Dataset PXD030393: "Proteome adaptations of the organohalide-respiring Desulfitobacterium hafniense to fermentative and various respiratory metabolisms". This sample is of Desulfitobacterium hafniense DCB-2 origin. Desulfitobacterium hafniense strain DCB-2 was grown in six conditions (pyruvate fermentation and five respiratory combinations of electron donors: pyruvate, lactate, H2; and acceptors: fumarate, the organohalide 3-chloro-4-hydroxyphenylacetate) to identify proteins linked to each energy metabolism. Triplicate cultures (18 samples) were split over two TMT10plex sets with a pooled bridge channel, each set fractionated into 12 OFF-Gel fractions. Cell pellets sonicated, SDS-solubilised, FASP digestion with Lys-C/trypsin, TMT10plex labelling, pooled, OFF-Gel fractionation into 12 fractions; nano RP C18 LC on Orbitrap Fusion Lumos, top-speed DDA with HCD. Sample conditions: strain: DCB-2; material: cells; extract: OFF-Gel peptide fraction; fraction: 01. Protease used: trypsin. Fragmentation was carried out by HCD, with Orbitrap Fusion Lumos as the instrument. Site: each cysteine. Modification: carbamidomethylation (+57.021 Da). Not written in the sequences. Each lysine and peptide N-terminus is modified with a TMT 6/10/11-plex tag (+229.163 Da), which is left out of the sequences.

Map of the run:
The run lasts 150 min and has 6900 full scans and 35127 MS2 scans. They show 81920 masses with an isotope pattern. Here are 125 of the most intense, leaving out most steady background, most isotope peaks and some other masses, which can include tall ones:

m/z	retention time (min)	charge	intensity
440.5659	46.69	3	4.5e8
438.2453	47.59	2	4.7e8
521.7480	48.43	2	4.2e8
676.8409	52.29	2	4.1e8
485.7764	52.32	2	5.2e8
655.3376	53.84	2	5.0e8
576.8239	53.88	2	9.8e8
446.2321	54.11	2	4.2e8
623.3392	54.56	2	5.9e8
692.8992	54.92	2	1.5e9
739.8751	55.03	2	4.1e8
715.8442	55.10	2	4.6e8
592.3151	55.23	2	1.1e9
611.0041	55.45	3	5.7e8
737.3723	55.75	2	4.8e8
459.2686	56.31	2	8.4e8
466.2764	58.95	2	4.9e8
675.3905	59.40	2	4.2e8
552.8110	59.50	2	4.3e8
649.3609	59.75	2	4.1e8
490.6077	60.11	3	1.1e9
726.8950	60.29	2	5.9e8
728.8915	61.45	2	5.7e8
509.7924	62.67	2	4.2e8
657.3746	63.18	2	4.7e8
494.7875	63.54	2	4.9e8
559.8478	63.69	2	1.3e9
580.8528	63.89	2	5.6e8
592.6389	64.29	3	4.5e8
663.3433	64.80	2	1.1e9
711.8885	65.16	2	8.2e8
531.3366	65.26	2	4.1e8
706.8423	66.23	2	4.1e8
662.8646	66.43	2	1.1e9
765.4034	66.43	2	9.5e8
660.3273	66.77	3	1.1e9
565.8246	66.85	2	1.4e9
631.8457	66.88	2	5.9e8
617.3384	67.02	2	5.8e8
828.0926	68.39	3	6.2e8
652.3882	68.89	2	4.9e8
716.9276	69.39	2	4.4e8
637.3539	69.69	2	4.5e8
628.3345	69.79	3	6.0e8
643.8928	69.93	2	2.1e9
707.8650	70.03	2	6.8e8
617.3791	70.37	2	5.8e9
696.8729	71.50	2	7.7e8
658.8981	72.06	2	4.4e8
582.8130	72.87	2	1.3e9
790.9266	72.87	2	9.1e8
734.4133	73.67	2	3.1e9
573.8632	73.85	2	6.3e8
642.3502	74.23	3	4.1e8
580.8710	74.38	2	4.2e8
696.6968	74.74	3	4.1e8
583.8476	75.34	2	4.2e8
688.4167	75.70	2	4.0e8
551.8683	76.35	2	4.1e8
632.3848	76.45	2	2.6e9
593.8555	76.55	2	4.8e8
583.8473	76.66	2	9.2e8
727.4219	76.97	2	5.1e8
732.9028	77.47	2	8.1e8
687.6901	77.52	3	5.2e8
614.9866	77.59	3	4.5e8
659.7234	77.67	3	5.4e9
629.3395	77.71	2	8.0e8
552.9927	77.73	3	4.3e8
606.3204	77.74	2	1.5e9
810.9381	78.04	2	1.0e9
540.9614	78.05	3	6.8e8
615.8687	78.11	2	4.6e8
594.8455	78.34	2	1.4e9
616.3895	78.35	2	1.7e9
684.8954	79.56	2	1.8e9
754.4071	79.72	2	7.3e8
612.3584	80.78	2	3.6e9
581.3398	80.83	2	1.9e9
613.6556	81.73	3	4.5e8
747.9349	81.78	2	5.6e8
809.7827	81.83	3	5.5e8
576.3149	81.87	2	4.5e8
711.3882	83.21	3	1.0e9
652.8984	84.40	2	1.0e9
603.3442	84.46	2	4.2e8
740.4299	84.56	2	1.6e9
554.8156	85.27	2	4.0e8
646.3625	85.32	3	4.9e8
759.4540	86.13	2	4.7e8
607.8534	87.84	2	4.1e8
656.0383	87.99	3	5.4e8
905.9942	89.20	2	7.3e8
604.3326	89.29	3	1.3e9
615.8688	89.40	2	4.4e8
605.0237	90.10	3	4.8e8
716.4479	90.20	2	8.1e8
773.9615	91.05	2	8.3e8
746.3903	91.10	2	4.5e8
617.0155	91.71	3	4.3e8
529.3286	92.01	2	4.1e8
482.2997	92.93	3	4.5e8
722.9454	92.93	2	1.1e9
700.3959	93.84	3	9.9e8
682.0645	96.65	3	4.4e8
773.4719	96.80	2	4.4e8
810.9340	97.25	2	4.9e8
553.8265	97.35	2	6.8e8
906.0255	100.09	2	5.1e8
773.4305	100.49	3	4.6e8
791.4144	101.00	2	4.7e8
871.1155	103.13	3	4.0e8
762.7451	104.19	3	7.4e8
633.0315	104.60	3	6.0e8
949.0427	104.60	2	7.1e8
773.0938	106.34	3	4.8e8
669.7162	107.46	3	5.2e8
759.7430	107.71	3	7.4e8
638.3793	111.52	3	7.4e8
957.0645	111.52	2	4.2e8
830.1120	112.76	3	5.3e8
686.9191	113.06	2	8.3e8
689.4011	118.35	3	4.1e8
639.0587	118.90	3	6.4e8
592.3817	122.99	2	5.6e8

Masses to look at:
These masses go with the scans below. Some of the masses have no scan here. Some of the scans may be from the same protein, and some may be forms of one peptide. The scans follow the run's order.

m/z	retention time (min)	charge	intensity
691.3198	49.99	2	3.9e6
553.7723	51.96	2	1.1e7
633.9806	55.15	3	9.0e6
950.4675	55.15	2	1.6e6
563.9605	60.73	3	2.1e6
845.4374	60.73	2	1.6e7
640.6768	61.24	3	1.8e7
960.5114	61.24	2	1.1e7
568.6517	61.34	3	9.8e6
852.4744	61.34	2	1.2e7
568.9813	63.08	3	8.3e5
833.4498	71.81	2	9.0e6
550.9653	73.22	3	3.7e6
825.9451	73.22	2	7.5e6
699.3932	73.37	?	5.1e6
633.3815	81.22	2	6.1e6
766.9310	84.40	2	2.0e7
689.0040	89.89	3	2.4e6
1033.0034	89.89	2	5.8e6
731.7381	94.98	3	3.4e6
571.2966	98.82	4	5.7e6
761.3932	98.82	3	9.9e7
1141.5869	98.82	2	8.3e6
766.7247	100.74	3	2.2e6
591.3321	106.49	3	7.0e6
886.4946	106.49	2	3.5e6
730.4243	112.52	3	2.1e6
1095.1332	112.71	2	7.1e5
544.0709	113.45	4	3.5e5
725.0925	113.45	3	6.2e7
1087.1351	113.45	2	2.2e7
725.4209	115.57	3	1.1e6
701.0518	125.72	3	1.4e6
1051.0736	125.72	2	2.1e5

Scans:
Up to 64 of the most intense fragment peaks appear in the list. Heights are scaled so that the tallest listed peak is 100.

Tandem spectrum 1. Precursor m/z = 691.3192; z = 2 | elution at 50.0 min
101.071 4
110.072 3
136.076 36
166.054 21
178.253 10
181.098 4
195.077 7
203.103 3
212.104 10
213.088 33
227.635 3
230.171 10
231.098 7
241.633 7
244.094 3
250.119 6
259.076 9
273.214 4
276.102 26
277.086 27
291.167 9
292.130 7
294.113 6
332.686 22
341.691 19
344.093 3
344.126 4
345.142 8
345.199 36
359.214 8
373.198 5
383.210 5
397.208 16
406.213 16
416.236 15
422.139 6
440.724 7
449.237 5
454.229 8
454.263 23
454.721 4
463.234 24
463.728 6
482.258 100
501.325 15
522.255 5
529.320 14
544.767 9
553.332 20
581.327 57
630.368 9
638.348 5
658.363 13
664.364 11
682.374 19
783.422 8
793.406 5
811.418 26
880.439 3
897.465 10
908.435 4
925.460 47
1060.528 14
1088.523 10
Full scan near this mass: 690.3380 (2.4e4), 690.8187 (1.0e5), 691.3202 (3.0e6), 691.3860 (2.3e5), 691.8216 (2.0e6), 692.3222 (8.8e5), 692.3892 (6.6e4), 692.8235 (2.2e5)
Putative peptide: DHVTENYQM(ox) - 99%
Source protein: Hydrogen:quinone oxidoreductase (Dhaf_2742, B8FWF6)
Identified fragments:
101.071  immonium Q
110.072  immonium H
136.076  immonium Y
166.054  y1
203.103  internal-TE-CO
213.088  internal-TE-H2O
230.171  cleaved tag
231.098  internal-TE
244.094  internal-EN
276.102  y2-H2O
277.086  y2-NH3
292.130  internal-YQ
294.113  y2
332.686  b4-H2O++
341.691  b4++
345.142  internal-TEN
345.199  b1
397.208  b5-H2O++
406.213  b5++
454.229  b6-H2O++
454.263  a2
454.721  b6-NH3++
463.234  b6++
482.258  b2
544.767  b7++
553.332  a3
581.327  b3
664.364  b4-H2O
682.374  b4
783.422  a5
793.406  b5-H2O
811.418  b5
897.465  a6
908.435  b6-NH3
925.460  b6
1060.528  a7
1088.523  b7

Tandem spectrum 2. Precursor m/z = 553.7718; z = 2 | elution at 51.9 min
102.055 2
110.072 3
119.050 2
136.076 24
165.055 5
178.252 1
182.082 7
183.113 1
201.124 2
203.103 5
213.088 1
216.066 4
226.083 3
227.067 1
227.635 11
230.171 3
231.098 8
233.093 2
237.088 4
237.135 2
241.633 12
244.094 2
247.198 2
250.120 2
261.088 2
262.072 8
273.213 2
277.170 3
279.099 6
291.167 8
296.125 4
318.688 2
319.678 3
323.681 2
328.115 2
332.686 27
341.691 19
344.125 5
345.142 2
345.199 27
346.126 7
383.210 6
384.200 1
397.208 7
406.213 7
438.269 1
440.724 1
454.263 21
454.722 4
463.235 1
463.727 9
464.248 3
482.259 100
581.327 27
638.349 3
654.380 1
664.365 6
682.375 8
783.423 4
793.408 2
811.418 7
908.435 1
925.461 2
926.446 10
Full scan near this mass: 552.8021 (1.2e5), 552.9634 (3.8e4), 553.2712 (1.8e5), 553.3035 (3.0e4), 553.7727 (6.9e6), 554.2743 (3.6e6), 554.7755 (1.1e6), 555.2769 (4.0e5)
Relative to scan 1, this peptide measures about 275.09 Da lighter. Recurring here: scan 1's b2, b3, b4, b4++, b5, b5++, b6 and b6++.
Putative peptide: DHVTENY - 98%
Source protein: Hydrogen:quinone oxidoreductase (Dhaf_2742, B8FWF6)
Identified fragments:
102.055  immonium E
110.072  immonium H
136.076  immonium Y
182.082  y1
183.113  internal-VT-H2O
201.124  internal-VT
203.103  internal-TE-CO
213.088  internal-TE-H2O
226.083  internal-EN-H2O
230.171  cleaved tag
231.098  internal-TE
237.135  internal-HV
244.094  internal-EN
279.099  y2-NH3
296.125  y2
332.686  b4-H2O++
341.691  b4++
345.142  internal-TEN
345.199  b1
397.208  b5-H2O++
406.213  b5++
454.263  a2
454.722  b6-NH3++
463.235  b6++
464.248  b2-H2O
482.259  b2
581.327  b3
654.380  a4
664.365  b4-H2O
682.375  b4
783.423  a5
793.408  b5-H2O
811.418  b5
908.435  b6-NH3
925.461  b6

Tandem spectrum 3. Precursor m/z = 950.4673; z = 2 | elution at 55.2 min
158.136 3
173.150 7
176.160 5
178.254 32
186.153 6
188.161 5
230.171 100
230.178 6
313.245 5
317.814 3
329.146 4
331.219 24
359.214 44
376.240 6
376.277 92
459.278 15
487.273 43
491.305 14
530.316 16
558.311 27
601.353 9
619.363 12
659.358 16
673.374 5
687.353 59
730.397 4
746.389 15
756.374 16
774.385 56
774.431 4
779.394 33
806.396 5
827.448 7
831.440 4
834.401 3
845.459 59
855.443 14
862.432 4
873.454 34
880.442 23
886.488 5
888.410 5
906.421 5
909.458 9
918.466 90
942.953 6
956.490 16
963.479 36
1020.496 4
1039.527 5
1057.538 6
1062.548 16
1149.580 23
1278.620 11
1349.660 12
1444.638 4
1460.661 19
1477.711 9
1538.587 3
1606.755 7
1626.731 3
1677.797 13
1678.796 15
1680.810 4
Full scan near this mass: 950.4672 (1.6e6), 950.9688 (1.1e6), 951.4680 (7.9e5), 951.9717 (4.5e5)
Putative peptide: EQAESVM(ox)TCQDK - 99%
Source protein: Methyl-accepting chemotaxis sensory transducer (Dhaf_4543, B8FWP6)
Identified fragments:
230.171  cleaved tag
329.146  internal-QAE
331.219  a1
359.214  b1
376.277  y1
459.278  a2
487.273  b2
491.305  y2
530.316  a3
558.311  b3
601.353  y3-H2O
619.363  y3
659.358  a4
687.353  b4
746.389  a5
756.374  b5-H2O
774.385  b5
779.394  y4
845.459  a6
855.443  b6-H2O
862.432  y5-H2O
873.454  b6
880.442  y5
918.466  prec-CH4SO++
956.490  b7-CH4SO
963.479  y6-CH4SO
1020.496  b7
1057.538  b8-CH4SO
1062.548  y7-CH4SO
1149.580  y8-CH4SO
1278.620  y9-CH4SO
1349.660  y10-CH4SO
1460.661  b11-CH4SO
1477.711  y11-CH4SO

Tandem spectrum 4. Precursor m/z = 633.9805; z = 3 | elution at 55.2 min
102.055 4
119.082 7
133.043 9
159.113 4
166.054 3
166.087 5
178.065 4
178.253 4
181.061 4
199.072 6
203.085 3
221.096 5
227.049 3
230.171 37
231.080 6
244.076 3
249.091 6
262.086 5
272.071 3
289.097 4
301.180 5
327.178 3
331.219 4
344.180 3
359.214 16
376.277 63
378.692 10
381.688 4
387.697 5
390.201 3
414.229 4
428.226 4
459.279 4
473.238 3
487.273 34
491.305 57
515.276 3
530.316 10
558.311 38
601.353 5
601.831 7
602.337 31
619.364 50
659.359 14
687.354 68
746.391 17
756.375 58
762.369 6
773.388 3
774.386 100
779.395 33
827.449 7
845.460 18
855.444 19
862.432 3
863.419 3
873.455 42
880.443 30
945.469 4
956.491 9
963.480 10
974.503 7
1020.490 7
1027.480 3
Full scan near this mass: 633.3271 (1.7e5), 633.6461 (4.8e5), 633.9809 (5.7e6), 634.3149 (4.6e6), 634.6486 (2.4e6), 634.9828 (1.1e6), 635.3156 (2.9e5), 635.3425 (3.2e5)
The same neutral mass as scan 3, at another charge and at about the same time. Shared peaks include that scan's b5, b6, b7, y1, y2, y3, y4 and y5.
Putative peptide: EQAESVM(ox)TCQDK - 99%
Source protein: Methyl-accepting chemotaxis sensory transducer (Dhaf_4543, B8FWP6)
Identified fragments:
102.055  immonium E
133.043  immonium C(cam)
221.096  internal-M(ox)T-CO
230.171  cleaved tag
231.080  internal-M(ox)T-H2O
244.076  internal-TC-H2O
249.091  internal-M(ox)T
262.086  internal-TC
289.097  internal-CQ
301.180  y3-H2O++
331.219  a1
359.214  b1
376.277  y1
381.688  y4-NH3++
390.201  y4++
459.279  a2
487.273  b2
491.305  y2
530.316  a3
558.311  b3
601.353  y3-H2O
602.337  y3-NH3
619.364  y3
659.359  a4
687.354  b4
746.391  a5
756.375  b5-H2O
762.369  y4-NH3
774.386  b5
779.395  y4
845.460  a6
855.444  b6-H2O
862.432  y5-H2O
863.419  y5-NH3
873.455  b6
880.443  y5
956.491  b7-CH4SO
963.480  y6-CH4SO
1020.490  b7
1027.480  y6

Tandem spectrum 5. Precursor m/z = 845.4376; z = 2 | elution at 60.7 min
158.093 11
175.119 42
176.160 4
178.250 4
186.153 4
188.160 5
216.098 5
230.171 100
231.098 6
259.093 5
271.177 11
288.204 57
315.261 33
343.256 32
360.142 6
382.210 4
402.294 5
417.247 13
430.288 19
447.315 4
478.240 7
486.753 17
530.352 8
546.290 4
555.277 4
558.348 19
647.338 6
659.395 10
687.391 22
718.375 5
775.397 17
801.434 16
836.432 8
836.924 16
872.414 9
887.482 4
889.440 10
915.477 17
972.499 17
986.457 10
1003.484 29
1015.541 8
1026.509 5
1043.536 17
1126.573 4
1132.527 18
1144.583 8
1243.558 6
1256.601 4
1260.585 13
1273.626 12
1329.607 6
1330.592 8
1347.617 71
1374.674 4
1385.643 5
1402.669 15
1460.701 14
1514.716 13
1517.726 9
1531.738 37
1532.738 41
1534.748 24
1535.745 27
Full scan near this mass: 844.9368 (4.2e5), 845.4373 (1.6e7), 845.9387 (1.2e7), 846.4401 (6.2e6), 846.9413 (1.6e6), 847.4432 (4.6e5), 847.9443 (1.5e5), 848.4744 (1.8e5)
Putative peptide: ISQENNGATEEIR - 99%
Source protein: Methyl-accepting chemotaxis sensory transducer (Dhaf_4543, B8FWP6)
Identified fragments:
158.093  y1-NH3
175.119  y1
216.098  internal-SQ
230.171  cleaved tag
231.098  internal-TE
259.093  internal-EE
271.177  y2-NH3
288.204  y2
315.261  a1
343.256  b1
360.142  internal-TEE
402.294  a2
417.247  y3
430.288  b2
530.352  a3
546.290  y4
558.348  b3
647.338  y5
659.395  a4
687.391  b4
718.375  y6
775.397  y7
801.434  b5
836.432  prec-H2O++
836.924  prec-NH3++
872.414  y8-NH3
887.482  a6
889.440  y8
915.477  b6
972.499  b7
986.457  y9-NH3
1003.484  y9
1015.541  a8
1026.509  b8-NH3
1043.536  b8
1126.573  b9-H2O
1132.527  y10
1144.583  b9
1243.558  y11-NH3
1256.601  b10-NH3
1260.585  y11
1273.626  b10
1329.607  y12-H2O
1330.592  y12-NH3
1347.617  y12
1374.674  a11
1385.643  b11-NH3
1402.669  b11

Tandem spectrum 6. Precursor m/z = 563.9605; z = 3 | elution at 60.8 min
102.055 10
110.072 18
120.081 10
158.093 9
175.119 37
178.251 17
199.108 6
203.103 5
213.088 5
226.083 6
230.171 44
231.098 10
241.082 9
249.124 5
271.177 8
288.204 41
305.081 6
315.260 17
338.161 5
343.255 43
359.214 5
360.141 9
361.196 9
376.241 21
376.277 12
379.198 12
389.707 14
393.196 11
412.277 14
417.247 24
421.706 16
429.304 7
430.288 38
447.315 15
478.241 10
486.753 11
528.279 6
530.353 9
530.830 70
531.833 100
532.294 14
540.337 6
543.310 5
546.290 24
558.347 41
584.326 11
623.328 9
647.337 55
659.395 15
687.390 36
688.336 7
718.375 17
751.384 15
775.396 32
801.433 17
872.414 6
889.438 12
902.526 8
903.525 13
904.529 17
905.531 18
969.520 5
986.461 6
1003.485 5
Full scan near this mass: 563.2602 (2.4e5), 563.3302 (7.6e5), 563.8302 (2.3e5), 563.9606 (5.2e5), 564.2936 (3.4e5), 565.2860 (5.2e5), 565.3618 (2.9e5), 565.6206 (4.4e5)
The same neutral mass as scan 5, at another charge and at about the same time. The peaks in common include that scan's y2, y3, y4, y5, y6, y7, y8 and y9.
Putative peptide: ISQENNGATEEIR - 99%
Source protein: Methyl-accepting chemotaxis sensory transducer (Dhaf_4543, B8FWP6)
Identified fragments:
102.055  immonium E
158.093  y1-NH3
175.119  y1
203.103  internal-TE-CO
213.088  internal-TE-H2O
230.171  cleaved tag
231.098  internal-TE
271.177  y2-NH3
288.204  y2
315.260  a1
343.255  b1
360.141  internal-TEE
379.198  y7-H2O++
412.277  b2-H2O
417.247  y3
430.288  b2
528.279  y4-H2O
530.353  a3
540.337  b3-H2O
546.290  y4
558.347  b3
647.337  y5
659.395  a4
687.390  b4
718.375  y6
775.396  y7
801.433  b5
872.414  y8-NH3
889.438  y8
986.461  y9-NH3
1003.485  y9

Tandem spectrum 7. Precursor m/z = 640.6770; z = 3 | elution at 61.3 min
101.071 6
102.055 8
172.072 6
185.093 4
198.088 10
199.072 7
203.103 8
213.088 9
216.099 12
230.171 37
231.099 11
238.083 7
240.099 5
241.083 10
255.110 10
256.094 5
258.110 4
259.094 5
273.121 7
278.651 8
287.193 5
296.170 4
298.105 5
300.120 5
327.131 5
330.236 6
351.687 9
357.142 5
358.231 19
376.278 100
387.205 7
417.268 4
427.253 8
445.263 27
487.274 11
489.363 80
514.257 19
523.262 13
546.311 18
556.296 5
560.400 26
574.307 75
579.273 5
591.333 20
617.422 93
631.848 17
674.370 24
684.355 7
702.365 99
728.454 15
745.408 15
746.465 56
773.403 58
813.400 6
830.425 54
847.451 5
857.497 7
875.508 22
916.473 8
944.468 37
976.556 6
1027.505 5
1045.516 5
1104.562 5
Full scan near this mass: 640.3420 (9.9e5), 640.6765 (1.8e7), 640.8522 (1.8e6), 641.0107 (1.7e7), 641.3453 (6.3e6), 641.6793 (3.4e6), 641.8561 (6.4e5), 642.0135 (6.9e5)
Putative peptide: GASEQAGNTEEGALK - 99%
Source protein: Methyl-accepting chemotaxis sensory transducer (Dhaf_4543, B8FWP6)
Identified fragments:
101.071  immonium Q
102.055  immonium E
172.072  internal-GN
198.088  internal-NT-H2O
203.103  internal-TE-CO
213.088  internal-TE-H2O
216.099  internal-NT
230.171  cleaved tag
231.099  internal-TE
240.099  internal-EQ-H2O
241.083  internal-EE-H2O
255.110  internal-GNT-H2O
258.110  internal-EQ
259.094  internal-EE
273.121  internal-GNT
287.193  b1
330.236  a2
358.231  b2
376.278  y1
417.268  a3
427.253  b3-H2O
445.263  b3
489.363  y2
546.311  a4
556.296  b4-H2O
560.400  y3
574.307  b4
617.422  y4
674.370  a5
684.355  b5-H2O
702.365  b5
728.454  y5-H2O
745.408  a6
746.465  y5
773.403  b6
813.400  b7-NH3
830.425  b7
857.497  y6-H2O
875.508  y6
916.473  a8
944.468  b8
976.556  y7
1027.505  b9-H2O
1045.516  b9

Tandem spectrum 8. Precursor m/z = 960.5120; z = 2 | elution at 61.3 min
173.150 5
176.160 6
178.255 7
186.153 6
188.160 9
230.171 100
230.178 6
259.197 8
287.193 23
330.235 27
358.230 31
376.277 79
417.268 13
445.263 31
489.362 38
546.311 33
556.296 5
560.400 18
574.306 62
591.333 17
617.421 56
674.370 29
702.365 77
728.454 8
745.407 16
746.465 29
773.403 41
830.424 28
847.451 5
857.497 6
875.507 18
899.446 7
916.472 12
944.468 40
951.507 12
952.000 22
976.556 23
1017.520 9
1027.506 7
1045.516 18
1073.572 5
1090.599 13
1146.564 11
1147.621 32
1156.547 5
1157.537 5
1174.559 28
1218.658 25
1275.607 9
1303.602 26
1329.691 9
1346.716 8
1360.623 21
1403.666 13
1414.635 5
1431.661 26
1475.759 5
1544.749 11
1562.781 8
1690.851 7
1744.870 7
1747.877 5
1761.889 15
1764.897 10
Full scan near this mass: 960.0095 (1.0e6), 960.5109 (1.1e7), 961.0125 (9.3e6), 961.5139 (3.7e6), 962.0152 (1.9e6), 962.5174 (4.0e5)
The same neutral mass as scan 7, in a different charge state and at about the same time. Shared peaks include that scan's b9, y1, y2, y3, y4, y5, y6 and y7.
Putative peptide: GASEQAGNTEEGALK - 99%
Source protein: Methyl-accepting chemotaxis sensory transducer (Dhaf_4543, B8FWP6)
Identified fragments:
230.171  cleaved tag
259.197  a1
287.193  b1
330.235  a2
358.230  b2
376.277  y1
417.268  a3
445.263  b3
489.362  y2
546.311  a4
556.296  b4-H2O
560.400  y3
574.306  b4
617.421  y4
674.370  a5
702.365  b5
728.454  y5-H2O
745.407  a6
746.465  y5
773.403  b6
830.424  b7
857.497  y6-H2O
875.507  y6
916.472  a8
944.468  b8
951.507  prec-H2O++
952.000  prec-NH3++
976.556  y7
1017.520  a9
1027.506  b9-H2O
1045.516  b9
1073.572  y8-NH3
1090.599  y8
1146.564  a10
1147.621  y9
1156.547  b10-H2O
1157.537  b10-NH3
1174.559  b10
1218.658  y10
1275.607  a11
1303.602  b11
1329.691  y11-NH3
1346.716  y11
1360.623  b12
1403.666  a13
1414.635  b13-NH3
1431.661  b13
1475.759  y12
1544.749  b14
1562.781  y13

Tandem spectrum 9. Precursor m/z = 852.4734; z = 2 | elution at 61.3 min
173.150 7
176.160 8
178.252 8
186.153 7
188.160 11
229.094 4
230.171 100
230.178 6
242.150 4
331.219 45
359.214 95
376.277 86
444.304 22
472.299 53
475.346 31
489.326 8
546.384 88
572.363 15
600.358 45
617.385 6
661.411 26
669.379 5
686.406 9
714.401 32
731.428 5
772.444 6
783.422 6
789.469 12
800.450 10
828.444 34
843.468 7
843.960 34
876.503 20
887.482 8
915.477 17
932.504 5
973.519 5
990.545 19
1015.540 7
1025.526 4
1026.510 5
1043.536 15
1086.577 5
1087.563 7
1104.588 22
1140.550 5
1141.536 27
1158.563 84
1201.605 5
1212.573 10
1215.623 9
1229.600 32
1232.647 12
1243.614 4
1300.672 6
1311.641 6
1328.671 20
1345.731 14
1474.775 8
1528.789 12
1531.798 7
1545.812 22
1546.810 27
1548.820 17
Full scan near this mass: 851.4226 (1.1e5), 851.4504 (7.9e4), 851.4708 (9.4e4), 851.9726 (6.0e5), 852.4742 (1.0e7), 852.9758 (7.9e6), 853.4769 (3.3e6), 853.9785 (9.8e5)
Putative peptide: ELQNNSQDAVK - 99%
Source protein: Methyl-accepting chemotaxis sensory transducer (Dhaf_4543, B8FWP6)
Identified fragments:
229.094  internal-NN
230.171  cleaved tag
242.150  internal-LQ
331.219  a1
359.214  b1
376.277  y1
444.304  a2
472.299  b2
475.346  y2
546.384  y3
572.363  a3
600.358  b3
661.411  y4
686.406  a4
714.401  b4
772.444  y5-NH3
789.469  y5
800.450  a5
828.444  b5
843.468  prec-H2O++
843.960  prec-NH3++
876.503  y6
887.482  a6
915.477  b6
973.519  y7-NH3
990.545  y7
1015.540  a7
1025.526  b7-H2O
1026.510  b7-NH3
1043.536  b7
1086.577  y8-H2O
1087.563  y8-NH3
1104.588  y8
1140.550  b8-H2O
1141.536  b8-NH3
1158.563  b8
1201.605  a9
1212.573  b9-NH3
1215.623  y9-NH3
1229.600  b9
1232.647  y9
1300.672  a10
1311.641  b10-NH3
1328.671  b10
1345.731  y10

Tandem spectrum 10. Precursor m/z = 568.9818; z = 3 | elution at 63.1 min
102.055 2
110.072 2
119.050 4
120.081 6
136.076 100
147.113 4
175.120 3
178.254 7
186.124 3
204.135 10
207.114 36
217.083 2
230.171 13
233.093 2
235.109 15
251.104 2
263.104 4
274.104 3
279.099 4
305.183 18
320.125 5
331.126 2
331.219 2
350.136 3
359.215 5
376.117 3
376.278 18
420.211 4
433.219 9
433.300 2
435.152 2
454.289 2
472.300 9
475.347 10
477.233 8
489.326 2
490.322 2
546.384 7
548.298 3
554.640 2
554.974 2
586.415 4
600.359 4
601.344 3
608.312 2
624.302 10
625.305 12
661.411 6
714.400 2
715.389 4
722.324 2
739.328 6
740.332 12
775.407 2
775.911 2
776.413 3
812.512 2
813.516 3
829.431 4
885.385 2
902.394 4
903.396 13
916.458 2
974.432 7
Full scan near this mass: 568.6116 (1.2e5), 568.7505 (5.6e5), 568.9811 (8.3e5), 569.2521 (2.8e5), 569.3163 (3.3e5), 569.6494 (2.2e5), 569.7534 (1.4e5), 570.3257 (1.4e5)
Putative peptide: ELQN(deam)NSQDAVK - 50%; else ELQNN(deam)SQDAVK - 30%; else ELQ(deam)NNSQDAVK - 15%
Positional isomers that this scan does not fully resolve.
Source protein: Methyl-accepting chemotaxis sensory transducer (Dhaf_4543, B8FWP6)
Identified fragments for the first candidate:
102.055  immonium E
230.171  cleaved tag
331.219  a1
359.215  b1
376.278  y1
454.289  b2-H2O
472.300  b2
475.347  y2
546.384  y3
600.359  b3
608.312  y9-H2O++
661.411  y4
715.389  b4
829.431  b5
916.458  b6

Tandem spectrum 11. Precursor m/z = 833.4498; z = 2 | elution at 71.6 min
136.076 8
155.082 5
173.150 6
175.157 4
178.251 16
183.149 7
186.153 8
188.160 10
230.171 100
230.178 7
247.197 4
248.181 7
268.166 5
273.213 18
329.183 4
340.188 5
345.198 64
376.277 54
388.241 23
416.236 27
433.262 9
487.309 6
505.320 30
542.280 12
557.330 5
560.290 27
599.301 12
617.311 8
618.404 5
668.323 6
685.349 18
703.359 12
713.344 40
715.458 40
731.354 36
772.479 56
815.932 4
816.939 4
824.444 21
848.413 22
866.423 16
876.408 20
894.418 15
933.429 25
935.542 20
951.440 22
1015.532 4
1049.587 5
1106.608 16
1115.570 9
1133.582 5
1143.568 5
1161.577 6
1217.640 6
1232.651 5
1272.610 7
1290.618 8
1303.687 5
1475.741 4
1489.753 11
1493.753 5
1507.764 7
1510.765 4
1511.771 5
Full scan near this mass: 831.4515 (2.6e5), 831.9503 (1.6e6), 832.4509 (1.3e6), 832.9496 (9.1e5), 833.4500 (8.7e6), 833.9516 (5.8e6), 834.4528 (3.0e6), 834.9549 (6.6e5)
Putative peptide: no reliable match

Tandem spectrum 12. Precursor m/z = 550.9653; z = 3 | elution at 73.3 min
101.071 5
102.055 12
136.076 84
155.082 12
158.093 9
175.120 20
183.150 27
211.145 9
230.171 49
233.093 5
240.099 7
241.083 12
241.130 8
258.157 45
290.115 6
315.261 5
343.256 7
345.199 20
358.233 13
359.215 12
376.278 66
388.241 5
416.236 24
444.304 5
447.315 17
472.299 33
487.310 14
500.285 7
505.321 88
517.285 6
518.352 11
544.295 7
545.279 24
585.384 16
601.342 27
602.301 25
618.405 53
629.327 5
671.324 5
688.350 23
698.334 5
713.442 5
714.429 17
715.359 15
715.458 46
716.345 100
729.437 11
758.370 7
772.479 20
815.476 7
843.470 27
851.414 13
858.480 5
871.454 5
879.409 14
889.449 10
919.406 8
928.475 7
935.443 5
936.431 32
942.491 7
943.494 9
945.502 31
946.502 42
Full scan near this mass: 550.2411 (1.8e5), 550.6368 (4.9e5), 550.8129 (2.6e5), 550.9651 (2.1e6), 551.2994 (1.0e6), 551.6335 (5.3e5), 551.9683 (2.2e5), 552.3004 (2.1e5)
Putative peptide: DAQ(deam)GNYGPLEK - 98%
Source protein: Hydrogen:quinone oxidoreductase (Dhaf_2742, B8FWF6)
Identified fragments:
102.055  immonium E
136.076  immonium Y
155.082  internal-GP
183.150  internal-PL-CO
211.145  internal-PL
230.171  cleaved tag
345.199  b1
358.233  y4++
376.278  y1
388.241  a2
416.236  b2
487.310  y2-H2O
505.321  y2
517.285  a3
545.279  b3
602.301  b4
618.405  y3
688.350  a5
698.334  b5-H2O
715.458  y4
716.345  b5
772.479  y5
851.414  a6
879.409  b6
919.406  b7-NH3
936.431  b7

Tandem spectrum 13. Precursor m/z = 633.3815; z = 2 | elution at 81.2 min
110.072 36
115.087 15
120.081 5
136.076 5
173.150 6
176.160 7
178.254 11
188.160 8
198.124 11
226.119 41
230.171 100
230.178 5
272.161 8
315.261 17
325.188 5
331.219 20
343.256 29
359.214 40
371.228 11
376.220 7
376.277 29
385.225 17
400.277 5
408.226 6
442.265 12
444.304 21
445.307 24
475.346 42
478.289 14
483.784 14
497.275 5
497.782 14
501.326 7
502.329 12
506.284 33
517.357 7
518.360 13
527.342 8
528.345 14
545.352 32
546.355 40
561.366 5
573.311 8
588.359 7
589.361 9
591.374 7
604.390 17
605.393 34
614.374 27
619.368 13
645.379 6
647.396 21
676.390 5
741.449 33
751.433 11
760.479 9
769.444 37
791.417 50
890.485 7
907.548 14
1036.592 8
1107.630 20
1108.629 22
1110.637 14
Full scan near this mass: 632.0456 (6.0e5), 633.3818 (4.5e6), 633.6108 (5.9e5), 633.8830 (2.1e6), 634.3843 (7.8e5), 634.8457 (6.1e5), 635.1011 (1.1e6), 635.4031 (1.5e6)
Putative peptide: EFIGDVK - 99%
Source protein: Methyl-accepting chemotaxis sensory transducer (Dhaf_4543, B8FWP6)
Identified fragments:
120.081  immonium F
230.171  cleaved tag
331.219  a1
359.214  b1
376.277  y1
475.346  y2
478.289  a2
506.284  b2
591.374  a3
619.368  b3
647.396  y4
676.390  b4
760.479  y5
791.417  b5
890.485  b6
907.548  y6

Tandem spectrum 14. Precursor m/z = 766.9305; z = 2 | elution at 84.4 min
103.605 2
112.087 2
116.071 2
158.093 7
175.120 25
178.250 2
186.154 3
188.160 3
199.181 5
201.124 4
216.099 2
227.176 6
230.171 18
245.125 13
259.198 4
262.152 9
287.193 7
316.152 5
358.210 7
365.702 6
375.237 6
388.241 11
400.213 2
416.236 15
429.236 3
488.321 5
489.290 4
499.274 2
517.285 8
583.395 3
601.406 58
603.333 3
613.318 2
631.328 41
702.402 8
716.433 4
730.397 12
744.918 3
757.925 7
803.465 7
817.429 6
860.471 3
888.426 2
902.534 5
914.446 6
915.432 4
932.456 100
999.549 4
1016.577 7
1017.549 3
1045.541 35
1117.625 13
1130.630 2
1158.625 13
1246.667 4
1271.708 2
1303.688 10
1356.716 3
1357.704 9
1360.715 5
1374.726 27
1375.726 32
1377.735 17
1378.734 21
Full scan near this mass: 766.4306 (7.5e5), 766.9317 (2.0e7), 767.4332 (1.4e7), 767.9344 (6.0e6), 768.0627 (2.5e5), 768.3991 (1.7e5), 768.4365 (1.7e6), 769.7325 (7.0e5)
Putative peptide: GETNVSDLIISR - 99%
Source protein: Methyl-accepting chemotaxis sensory transducer (Dhaf_4543, B8FWP6)
Identified fragments:
112.087  immonium R-NH3
158.093  y1-NH3
175.120  y1
199.181  internal-LI-CO
201.124  internal-IS
216.099  internal-TN
227.176  internal-LI
230.171  cleaved tag
245.125  y2-NH3
259.198  a1
262.152  y2
287.193  b1
316.152  internal-SDL
358.210  y3-NH3
375.237  y3
388.241  a2
416.236  b2
429.236  internal-SDLI
488.321  y4
489.290  a3
499.274  b3-H2O
517.285  b3
583.395  y5-H2O
601.406  y5
603.333  a4
613.318  b4-H2O
631.328  b4
702.402  a5
716.433  y6
730.397  b5
757.925  prec-H2O++
803.465  y7
817.429  b6
902.534  y8
914.446  b7-H2O
915.432  b7-NH3
932.456  b7
999.549  y9-NH3
1016.577  y9
1017.549  a8
1045.541  b8
1117.625  y10
1130.630  a9
1158.625  b9
1246.667  y11
1271.708  b10

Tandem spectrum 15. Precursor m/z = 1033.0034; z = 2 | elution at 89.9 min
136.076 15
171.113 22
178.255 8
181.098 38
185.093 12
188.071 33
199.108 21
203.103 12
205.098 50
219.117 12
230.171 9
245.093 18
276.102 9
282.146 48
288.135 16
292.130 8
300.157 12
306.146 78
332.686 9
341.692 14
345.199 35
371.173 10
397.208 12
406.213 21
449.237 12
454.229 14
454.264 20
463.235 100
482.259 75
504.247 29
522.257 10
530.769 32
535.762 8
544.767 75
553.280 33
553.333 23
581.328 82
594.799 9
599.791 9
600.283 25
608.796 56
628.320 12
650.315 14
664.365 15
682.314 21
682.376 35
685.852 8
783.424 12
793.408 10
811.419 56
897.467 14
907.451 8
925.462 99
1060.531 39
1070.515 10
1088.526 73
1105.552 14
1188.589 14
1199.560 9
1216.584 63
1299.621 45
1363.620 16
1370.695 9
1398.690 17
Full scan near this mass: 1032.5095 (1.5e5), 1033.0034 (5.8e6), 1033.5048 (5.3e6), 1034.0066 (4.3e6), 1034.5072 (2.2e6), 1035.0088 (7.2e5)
Compared with scan 1, the neutral mass is about 683.37 Da heavier. The peaks in common include scan 1's b1, b2, b3, b4, b5, b6, b7 and b7++.
Putative peptide: DHVTENYQM(ox)VVPTTW - 99%
Source protein: Hydrogen:quinone oxidoreductase (Dhaf_2742, B8FWF6)
Identified fragments:
136.076  immonium Y
171.113  internal-PT-CO
181.098  internal-PT-H2O
185.093  internal-TT-H2O
199.108  internal-PT
203.103  internal-TT
205.098  y1
230.171  cleaved tag
276.102  internal-QM(ox)
282.146  internal-PTT-H2O
288.135  y2-H2O
292.130  internal-YQ
300.157  internal-PTT
306.146  y2
345.199  b1
454.264  a2
482.259  b2
504.247  y4
535.762  b7-H2O++
544.767  b7++
553.333  a3
581.328  b3
599.791  b8-H2O++
600.283  b8-NH3++
608.796  b8++
664.365  b4-H2O
682.314  b9++
682.376  b4
783.424  a5
793.408  b5-H2O
811.419  b5
897.467  a6
907.451  b6-H2O
925.462  b6
1060.531  a7
1070.515  b7-H2O
1088.526  b7
1188.589  a8
1199.560  b8-NH3
1216.584  b8
1299.621  b9-CH4SO
1363.620  b9
1398.690  b10-CH4SO

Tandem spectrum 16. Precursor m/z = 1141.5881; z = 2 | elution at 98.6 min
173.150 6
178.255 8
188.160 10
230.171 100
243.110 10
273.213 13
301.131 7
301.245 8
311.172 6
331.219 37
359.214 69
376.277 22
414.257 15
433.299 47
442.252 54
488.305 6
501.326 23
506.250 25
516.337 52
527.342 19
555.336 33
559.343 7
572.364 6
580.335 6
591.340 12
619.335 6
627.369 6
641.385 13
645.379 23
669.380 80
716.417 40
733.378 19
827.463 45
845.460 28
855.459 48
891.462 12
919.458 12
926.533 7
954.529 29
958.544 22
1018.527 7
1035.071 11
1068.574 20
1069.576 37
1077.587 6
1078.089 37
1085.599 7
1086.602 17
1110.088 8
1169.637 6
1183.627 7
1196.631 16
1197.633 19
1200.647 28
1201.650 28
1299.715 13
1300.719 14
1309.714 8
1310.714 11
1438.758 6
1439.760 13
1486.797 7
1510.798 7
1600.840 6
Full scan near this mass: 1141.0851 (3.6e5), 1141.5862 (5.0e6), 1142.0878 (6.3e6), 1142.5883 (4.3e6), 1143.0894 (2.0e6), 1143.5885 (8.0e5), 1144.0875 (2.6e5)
Putative peptide: EM(ox)INWVNQLEAEM(ox)GK - 99%
Source protein: Hydrogen:quinone oxidoreductase (Dhaf_2742, B8FWF6)
Identified fragments:
230.171  cleaved tag
331.219  a1
359.214  b1
376.277  y1
433.299  y2
442.252  b2-CH4SO
506.250  b2
516.337  y3-CH4SO
555.336  b3-CH4SO
580.335  y3
591.340  a3
619.335  b3
645.379  y4-CH4SO
669.380  b4-CH4SO
716.417  y5-CH4SO
733.378  b4
845.460  y6-CH4SO
855.459  b5-CH4SO
891.462  a5
919.458  b5
954.529  b6-CH4SO
958.544  y7-CH4SO
1018.527  b6
1068.574  b7-CH4SO
1086.602  y8-CH4SO
1196.631  b8-CH4SO
1197.633  b8-CH4SO isotope
1200.647  y9-CH4SO
1201.650  y9-CH4SO isotope
1299.715  y10-CH4SO
1300.719  y10-CH4SO isotope
1309.714  b9-CH4SO
1310.714  b9-CH4SO isotope
1438.758  b10-CH4SO

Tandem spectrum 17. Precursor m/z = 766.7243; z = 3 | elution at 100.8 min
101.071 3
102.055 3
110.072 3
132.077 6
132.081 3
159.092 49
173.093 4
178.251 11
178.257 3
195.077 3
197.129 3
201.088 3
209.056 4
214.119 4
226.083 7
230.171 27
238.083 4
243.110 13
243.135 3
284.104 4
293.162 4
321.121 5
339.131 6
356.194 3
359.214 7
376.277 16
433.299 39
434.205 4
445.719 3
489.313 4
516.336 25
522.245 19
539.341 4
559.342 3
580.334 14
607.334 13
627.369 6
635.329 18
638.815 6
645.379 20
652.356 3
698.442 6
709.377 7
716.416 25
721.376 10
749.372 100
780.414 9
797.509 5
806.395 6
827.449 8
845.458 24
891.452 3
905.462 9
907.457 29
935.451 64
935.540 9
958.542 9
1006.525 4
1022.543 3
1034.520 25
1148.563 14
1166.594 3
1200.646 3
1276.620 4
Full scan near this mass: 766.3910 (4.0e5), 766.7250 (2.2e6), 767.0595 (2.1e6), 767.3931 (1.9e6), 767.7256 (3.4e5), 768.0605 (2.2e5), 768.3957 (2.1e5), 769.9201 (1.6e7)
Compared with scan 16, this peptide measures about 15.99 Da heavier. Shared peaks include scan 16's b1, y1, y2 and y3. Shifted by that mass: that scan's b2 to 522.245, b3 to 635.329, b4 to 749.372, b5 to 935.451, b6 to 1034.520.
Putative peptide: EM(diox)INWVNQLEAEM(ox)GK - 90%
Source protein: Hydrogen:quinone oxidoreductase (Dhaf_2742, B8FWF6)
Identified fragments:
101.071  immonium Q
102.055  immonium E
159.092  immonium W
173.093  internal-EA-CO
201.088  internal-EA
214.119  internal-VN
230.171  cleaved tag
243.110  internal-NQ
243.135  internal-LE
356.194  internal-NQL
359.214  b1
376.277  y1
433.299  y2
516.336  y3-CH4SO
522.245  b2
580.334  y3
607.334  a3
635.329  b3
645.379  y4-CH4SO
709.377  y4
716.416  y5-CH4SO
721.376  a4
749.372  b4
780.414  y5
845.458  y6-CH4SO
891.452  y6-H2O
907.457  a5
935.451  b5
958.542  y7-CH4SO
1006.525  a6
1022.543  y7
1034.520  b6
1148.563  b7
1200.646  y9-CH4SO
1276.620  b8

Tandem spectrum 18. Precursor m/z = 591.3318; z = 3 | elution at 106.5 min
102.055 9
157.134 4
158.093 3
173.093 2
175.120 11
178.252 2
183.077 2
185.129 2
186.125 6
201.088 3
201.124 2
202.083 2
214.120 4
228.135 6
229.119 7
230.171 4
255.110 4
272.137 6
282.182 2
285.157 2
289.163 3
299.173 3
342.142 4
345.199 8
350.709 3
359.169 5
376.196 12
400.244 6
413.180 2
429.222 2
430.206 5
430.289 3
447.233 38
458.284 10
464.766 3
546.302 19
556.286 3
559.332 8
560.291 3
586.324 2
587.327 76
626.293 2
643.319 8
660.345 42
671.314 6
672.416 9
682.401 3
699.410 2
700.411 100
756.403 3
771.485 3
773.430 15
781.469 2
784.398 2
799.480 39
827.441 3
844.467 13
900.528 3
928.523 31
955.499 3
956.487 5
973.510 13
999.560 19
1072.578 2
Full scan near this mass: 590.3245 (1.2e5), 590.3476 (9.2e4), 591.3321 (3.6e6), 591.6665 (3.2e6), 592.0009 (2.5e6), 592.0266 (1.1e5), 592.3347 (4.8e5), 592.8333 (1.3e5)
Putative peptide: DLELVEALNVASNR - 99%
Source protein: Methyl-accepting chemotaxis sensory transducer (Dhaf_4543, B8FWP6)
Identified fragments:
102.055  immonium E
157.134  internal-AL-CO
158.093  y1-NH3
173.093  internal-EA-CO
175.120  y1
183.077  internal-EA-H2O
185.129  internal-AL
186.125  internal-NV-CO
201.088  internal-EA
201.124  internal-VE-CO
202.083  internal-SN
214.120  internal-NV
228.135  internal-LN
229.119  internal-VE
230.171  cleaved tag
272.137  y2-NH3
285.157  internal-NVA
289.163  y2
299.173  internal-ALN
345.199  b1
359.169  y3-NH3
376.196  y3
429.222  y4-H2O
430.206  y4-NH3
430.289  a2
447.233  y4
458.284  b2
546.302  y5
559.332  a3
587.327  b3
643.319  y6-NH3
660.345  y6
672.416  a4
682.401  b4-H2O
700.411  b4
756.403  y7-NH3
771.485  a5
773.430  y7
781.469  b5-H2O
799.480  b5
827.441  y8-NH3
844.467  y8
900.528  a6
928.523  b6
955.499  y9-H2O
956.487  y9-NH3
973.510  y9
999.560  b7
1072.578  y10

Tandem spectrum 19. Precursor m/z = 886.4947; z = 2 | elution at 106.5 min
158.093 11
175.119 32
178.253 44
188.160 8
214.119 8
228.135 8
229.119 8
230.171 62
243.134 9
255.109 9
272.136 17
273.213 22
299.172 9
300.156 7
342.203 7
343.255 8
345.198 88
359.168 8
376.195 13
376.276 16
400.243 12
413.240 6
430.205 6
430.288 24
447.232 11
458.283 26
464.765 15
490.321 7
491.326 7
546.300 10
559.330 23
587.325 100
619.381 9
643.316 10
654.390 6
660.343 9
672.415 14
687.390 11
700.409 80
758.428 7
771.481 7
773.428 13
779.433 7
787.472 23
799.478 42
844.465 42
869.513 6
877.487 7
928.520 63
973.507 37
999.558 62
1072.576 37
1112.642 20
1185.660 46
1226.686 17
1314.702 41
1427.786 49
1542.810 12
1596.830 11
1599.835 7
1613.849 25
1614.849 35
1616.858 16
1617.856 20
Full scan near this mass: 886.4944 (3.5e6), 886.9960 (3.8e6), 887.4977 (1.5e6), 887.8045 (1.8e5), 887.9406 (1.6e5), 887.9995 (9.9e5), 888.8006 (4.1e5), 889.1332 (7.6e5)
The same neutral mass as scan 18, at another charge and at about the same time. Recurring here: that scan's y3, y4, y5, y6, y7, y8, y9 and y10.
Putative peptide: DLELVEALNVASNR - 99%
Source protein: Methyl-accepting chemotaxis sensory transducer (Dhaf_4543, B8FWP6)
Identified fragments:
158.093  y1-NH3
175.119  y1
214.119  internal-NV
228.135  internal-LN
229.119  internal-VE
230.171  cleaved tag
243.134  internal-LE
272.136  y2-NH3
299.172  internal-ALN
300.156  internal-VEA
342.203  internal-ELV
345.198  b1
359.168  y3-NH3
376.195  y3
413.240  internal-LVEA
430.205  y4-NH3
430.288  a2
447.232  y4
458.283  b2
546.300  y5
559.330  a3
587.325  b3
643.316  y6-NH3
660.343  y6
672.415  a4
700.409  b4
771.481  a5
773.428  y7
799.478  b5
844.465  y8
877.487  prec-H2O++
928.520  b6
973.507  y9
999.558  b7
1072.576  y10
1112.642  b8
1185.660  y11
1226.686  b9
1314.702  y12
1427.786  y13

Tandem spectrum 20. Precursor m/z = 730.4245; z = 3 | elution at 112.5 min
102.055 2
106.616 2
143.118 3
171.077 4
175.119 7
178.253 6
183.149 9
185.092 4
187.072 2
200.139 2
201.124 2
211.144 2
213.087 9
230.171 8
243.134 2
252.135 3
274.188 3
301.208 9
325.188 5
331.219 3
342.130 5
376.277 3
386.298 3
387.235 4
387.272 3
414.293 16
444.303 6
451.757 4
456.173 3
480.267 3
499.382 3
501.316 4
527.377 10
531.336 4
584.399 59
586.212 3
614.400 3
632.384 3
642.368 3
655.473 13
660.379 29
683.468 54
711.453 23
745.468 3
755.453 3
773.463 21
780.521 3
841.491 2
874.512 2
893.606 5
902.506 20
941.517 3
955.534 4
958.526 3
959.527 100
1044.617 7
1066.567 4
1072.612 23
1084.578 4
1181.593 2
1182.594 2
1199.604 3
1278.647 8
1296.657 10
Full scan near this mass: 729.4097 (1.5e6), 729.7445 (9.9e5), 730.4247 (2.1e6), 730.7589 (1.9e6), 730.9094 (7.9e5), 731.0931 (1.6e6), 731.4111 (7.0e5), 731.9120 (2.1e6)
Putative peptide: no peptide assigned

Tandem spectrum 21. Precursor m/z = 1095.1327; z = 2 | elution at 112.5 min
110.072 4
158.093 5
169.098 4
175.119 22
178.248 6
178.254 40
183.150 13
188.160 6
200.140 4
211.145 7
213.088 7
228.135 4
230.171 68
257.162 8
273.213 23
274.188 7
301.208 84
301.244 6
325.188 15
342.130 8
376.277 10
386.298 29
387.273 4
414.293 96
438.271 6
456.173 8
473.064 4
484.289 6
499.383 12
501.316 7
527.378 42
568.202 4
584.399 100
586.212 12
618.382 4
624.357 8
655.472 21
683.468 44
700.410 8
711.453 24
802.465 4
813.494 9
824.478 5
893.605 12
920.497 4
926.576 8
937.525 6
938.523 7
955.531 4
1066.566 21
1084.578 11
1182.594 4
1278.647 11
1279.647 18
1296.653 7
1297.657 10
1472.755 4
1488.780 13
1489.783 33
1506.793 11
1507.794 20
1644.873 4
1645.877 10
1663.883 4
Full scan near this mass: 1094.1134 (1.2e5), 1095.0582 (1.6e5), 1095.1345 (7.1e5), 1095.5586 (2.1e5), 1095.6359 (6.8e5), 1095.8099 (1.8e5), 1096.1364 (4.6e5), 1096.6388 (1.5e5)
Putative peptide: not identified

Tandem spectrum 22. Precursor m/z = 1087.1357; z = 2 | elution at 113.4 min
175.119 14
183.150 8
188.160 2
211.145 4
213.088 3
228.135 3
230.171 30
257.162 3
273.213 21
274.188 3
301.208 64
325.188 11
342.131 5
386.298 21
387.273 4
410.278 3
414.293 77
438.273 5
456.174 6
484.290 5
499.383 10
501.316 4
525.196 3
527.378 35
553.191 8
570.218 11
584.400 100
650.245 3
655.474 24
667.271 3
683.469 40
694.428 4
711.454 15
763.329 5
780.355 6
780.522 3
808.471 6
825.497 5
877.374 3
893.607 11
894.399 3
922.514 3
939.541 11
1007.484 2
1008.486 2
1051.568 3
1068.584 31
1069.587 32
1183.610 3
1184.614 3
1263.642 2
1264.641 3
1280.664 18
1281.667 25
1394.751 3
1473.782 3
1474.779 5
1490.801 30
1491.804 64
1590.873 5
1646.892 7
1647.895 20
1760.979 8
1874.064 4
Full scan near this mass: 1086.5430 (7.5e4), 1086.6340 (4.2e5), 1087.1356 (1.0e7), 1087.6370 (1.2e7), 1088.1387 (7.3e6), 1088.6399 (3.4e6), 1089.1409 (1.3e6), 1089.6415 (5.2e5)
Putative peptide: ALIGVPIPDENNPINIVR - 99%
Source protein: Hydrogen:quinone oxidoreductase (Dhaf_2742, B8FWF6)
Identified fragments:
175.119  y1
183.150  internal-PI-CO
211.145  internal-PI
213.088  internal-PD
228.135  internal-IN
230.171  cleaved tag
257.162  y2-NH3
273.213  a1
274.188  y2
301.208  b1
325.188  internal-NPI
342.131  internal-PDE
386.298  a2
387.273  y3
414.293  b2
438.273  internal-PINI
456.174  internal-PDEN
484.290  y4-NH3
499.383  a3
501.316  y4
527.378  b3
570.218  internal-PDENN
584.400  b4
655.474  a5
667.271  internal-PDENNP
683.469  b5
694.428  y6-NH3
711.454  y6
780.522  b6
808.471  y7-NH3
825.497  y7
893.607  b7
922.514  y8-NH3
939.541  y8
1068.584  y9
1069.587  y9 isotope
1183.610  y10
1184.614  y10 isotope
1263.642  y11-NH3
1264.641  y11-NH3 isotope
1280.664  y11
1281.667  y11 isotope
1473.782  y13-NH3
1474.779  y13-NH3 isotope
1490.801  y13
1646.892  y15

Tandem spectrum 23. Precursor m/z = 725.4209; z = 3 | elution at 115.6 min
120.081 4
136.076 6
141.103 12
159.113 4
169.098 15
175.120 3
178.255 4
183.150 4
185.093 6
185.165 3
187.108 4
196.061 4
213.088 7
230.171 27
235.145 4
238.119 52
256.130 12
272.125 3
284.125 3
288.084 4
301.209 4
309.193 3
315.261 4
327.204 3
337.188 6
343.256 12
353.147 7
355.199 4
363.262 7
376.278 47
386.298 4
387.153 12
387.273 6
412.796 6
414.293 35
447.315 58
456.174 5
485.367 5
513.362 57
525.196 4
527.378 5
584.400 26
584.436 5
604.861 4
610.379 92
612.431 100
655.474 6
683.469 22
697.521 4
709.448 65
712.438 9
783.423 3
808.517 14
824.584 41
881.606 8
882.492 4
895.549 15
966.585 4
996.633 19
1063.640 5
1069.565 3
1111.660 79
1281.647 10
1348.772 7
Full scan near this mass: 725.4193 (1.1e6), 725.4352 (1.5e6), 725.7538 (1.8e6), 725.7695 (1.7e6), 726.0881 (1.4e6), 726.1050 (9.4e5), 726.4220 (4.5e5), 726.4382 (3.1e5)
Against scan 22, the neutral mass is about 0.98 Da heavier. Recurring here: that scan's b1, b2, b3, b4, b5, y1 and y3. Shifted by that mass: that scan's y6 to 712.438, y9 to 1069.565, y11 to 1281.647.
Putative peptide: ALIGVPIPDENNPIN(deam)IVR - 80%
Source protein: Hydrogen:quinone oxidoreductase (Dhaf_2742, B8FWF6), if the peptide is right
Identified fragments:
175.120  y1
230.171  cleaved tag
301.209  b1
386.298  a2
387.273  y3
414.293  b2
527.378  b3
584.400  b4
655.474  a5
683.469  b5
712.438  y6
1069.565  y9
1281.647  y11
1348.772  b11

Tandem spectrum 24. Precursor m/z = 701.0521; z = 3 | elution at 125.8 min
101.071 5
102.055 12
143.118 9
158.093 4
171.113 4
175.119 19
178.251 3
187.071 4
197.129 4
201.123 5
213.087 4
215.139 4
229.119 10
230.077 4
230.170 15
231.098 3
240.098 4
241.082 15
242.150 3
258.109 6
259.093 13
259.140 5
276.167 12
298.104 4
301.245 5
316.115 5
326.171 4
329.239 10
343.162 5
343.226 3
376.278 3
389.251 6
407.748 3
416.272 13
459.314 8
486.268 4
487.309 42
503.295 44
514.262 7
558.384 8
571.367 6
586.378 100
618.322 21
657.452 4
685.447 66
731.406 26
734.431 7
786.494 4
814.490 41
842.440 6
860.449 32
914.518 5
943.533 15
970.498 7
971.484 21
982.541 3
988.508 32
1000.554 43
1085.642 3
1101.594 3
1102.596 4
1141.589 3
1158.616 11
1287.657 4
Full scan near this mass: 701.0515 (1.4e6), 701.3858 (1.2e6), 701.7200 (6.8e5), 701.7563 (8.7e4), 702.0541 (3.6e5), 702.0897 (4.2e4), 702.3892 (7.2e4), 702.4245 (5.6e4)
Putative peptide: VSAVVEEGLQEIDNLTR - 99%
Source protein: Methyl-accepting chemotaxis sensory transducer (Dhaf_4543, B8FWP6)
Identified fragments:
101.071  immonium Q
102.055  immonium E
143.118  internal-AV-CO
158.093  y1-NH3
171.113  internal-AV
175.119  y1
187.071  internal-EG
197.129  internal-LT-H2O
201.123  internal-VE-CO
215.139  internal-LT
229.119  internal-VE
230.077  internal-DN
230.170  cleaved tag
231.098  internal-EE-CO
240.098  internal-QE-H2O
241.082  internal-EE-H2O
242.150  internal-LQ
258.109  internal-QE
259.093  internal-EE
259.140  y2-NH3
276.167  y2
298.104  internal-EEG-H2O
301.245  a1
316.115  internal-EEG
329.239  b1
343.162  internal-IDN
389.251  y3
416.272  b2
459.314  a3
486.268  y4-NH3
487.309  b3
503.295  y4
558.384  a4
586.378  b4
618.322  y5
657.452  a5
685.447  b5
731.406  y6
786.494  a6
814.490  b6
842.440  y7-H2O
860.449  y7
943.533  b7
970.498  y8-H2O
971.484  y8-NH3
982.541  b8-H2O
988.508  y8
1000.554  b8
1101.594  y9
1102.596  y9 isotope
1141.589  y10-NH3
1158.616  y10
1287.657  y11

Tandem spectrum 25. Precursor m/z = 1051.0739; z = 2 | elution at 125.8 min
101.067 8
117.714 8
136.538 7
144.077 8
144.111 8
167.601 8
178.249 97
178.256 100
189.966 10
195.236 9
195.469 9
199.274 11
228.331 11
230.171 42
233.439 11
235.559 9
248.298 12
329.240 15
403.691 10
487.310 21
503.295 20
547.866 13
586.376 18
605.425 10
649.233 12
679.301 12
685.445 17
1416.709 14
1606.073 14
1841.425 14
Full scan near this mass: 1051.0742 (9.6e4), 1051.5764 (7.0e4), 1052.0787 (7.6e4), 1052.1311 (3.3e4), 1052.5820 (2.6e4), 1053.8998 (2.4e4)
Same neutral mass as scan 24, at another charge and at about the same time. Recurring here: scan 24's b1, b3, b4, b5 and y4.
Putative peptide: VSAVVEEGLQEIDNLTR - 90%
Source protein: Methyl-accepting chemotaxis sensory transducer (Dhaf_4543, B8FWP6)
Identified fragments:
230.171  cleaved tag
329.240  b1
487.310  b3
503.295  y4
586.376  b4
685.445  b5
1416.709  y12

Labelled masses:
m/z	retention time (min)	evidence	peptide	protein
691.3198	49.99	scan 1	DHVTENYQM(ox)	Hydrogen:quinone oxidoreductase (B8FWF6)
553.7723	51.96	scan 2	DHVTENY	Hydrogen:quinone oxidoreductase (B8FWF6)
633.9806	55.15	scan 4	EQAESVM(ox)TCQDK	Methyl-accepting chemotaxis sensory transducer (B8FWP6)
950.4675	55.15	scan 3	EQAESVM(ox)TCQDK	Methyl-accepting chemotaxis sensory transducer (B8FWP6)
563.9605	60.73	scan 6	ISQENNGATEEIR	Methyl-accepting chemotaxis sensory transducer (B8FWP6)
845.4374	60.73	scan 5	ISQENNGATEEIR	Methyl-accepting chemotaxis sensory transducer (B8FWP6)
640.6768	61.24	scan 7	GASEQAGNTEEGALK	Methyl-accepting chemotaxis sensory transducer (B8FWP6)
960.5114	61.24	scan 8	GASEQAGNTEEGALK	Methyl-accepting chemotaxis sensory transducer (B8FWP6)
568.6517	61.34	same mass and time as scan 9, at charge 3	ELQNNSQDAVK	Methyl-accepting chemotaxis sensory transducer (B8FWP6)
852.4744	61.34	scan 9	ELQNNSQDAVK	Methyl-accepting chemotaxis sensory transducer (B8FWP6)
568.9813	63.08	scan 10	ELQN(deam)NSQDAVK (site uncertain)	Methyl-accepting chemotaxis sensory transducer (B8FWP6)
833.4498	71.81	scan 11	unlabelled	-
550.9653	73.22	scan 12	DAQ(deam)GNYGPLEK	Hydrogen:quinone oxidoreductase (B8FWF6)
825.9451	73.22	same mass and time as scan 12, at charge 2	DAQ(deam)GNYGPLEK	Hydrogen:quinone oxidoreductase (B8FWF6)
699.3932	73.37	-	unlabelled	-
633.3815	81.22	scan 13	EFIGDVK	Methyl-accepting chemotaxis sensory transducer (B8FWP6)
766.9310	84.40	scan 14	GETNVSDLIISR	Methyl-accepting chemotaxis sensory transducer (B8FWP6)
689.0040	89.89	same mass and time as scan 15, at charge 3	DHVTENYQM(ox)VVPTTW	Hydrogen:quinone oxidoreductase (B8FWF6)
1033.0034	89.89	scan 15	DHVTENYQM(ox)VVPTTW	Hydrogen:quinone oxidoreductase (B8FWF6)
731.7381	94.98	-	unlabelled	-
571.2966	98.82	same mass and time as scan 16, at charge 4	EM(ox)INWVNQLEAEM(ox)GK	Hydrogen:quinone oxidoreductase (B8FWF6)
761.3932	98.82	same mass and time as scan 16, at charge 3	EM(ox)INWVNQLEAEM(ox)GK	Hydrogen:quinone oxidoreductase (B8FWF6)
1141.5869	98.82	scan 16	EM(ox)INWVNQLEAEM(ox)GK	Hydrogen:quinone oxidoreductase (B8FWF6)
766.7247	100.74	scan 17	EM(diox)INWVNQLEAEM(ox)GK	Hydrogen:quinone oxidoreductase (B8FWF6)
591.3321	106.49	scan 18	DLELVEALNVASNR	Methyl-accepting chemotaxis sensory transducer (B8FWP6)
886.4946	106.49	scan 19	DLELVEALNVASNR	Methyl-accepting chemotaxis sensory transducer (B8FWP6)
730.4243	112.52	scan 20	unlabelled	-
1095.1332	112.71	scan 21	unlabelled	-
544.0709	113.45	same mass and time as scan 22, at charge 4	ALIGVPIPDENNPINIVR	Hydrogen:quinone oxidoreductase (B8FWF6)
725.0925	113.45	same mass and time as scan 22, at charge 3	ALIGVPIPDENNPINIVR	Hydrogen:quinone oxidoreductase (B8FWF6)
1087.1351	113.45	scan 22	ALIGVPIPDENNPINIVR	Hydrogen:quinone oxidoreductase (B8FWF6)
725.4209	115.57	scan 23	ALIGVPIPDENNPIN(deam)IVR (uncertain)	Hydrogen:quinone oxidoreductase (B8FWF6), if the peptide is right
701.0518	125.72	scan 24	VSAVVEEGLQEIDNLTR	Methyl-accepting chemotaxis sensory transducer (B8FWP6)
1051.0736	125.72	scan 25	VSAVVEEGLQEIDNLTR	Methyl-accepting chemotaxis sensory transducer (B8FWP6)

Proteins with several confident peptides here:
- Scans 1, 2, 12, 15, 16, 17 and 22: 6 peptides of Hydrogen:quinone oxidoreductase (Dhaf_2742, B8FWF6). These scans cover residues 390-404, 441-455 and 461-489 of its 518 residues. Scan 23 may belong here too.
- Scans 3, 4, 5, 6, 7, 8, 9, 10, 13, 14, 18, 19, 24 and 25: 8 peptides of Methyl-accepting chemotaxis sensory transducer (Dhaf_4543, B8FWP6). These scans cover residues 130-141, 355-361, 398-412, 423-466, 541-551 and 562-573 of its 663 residues.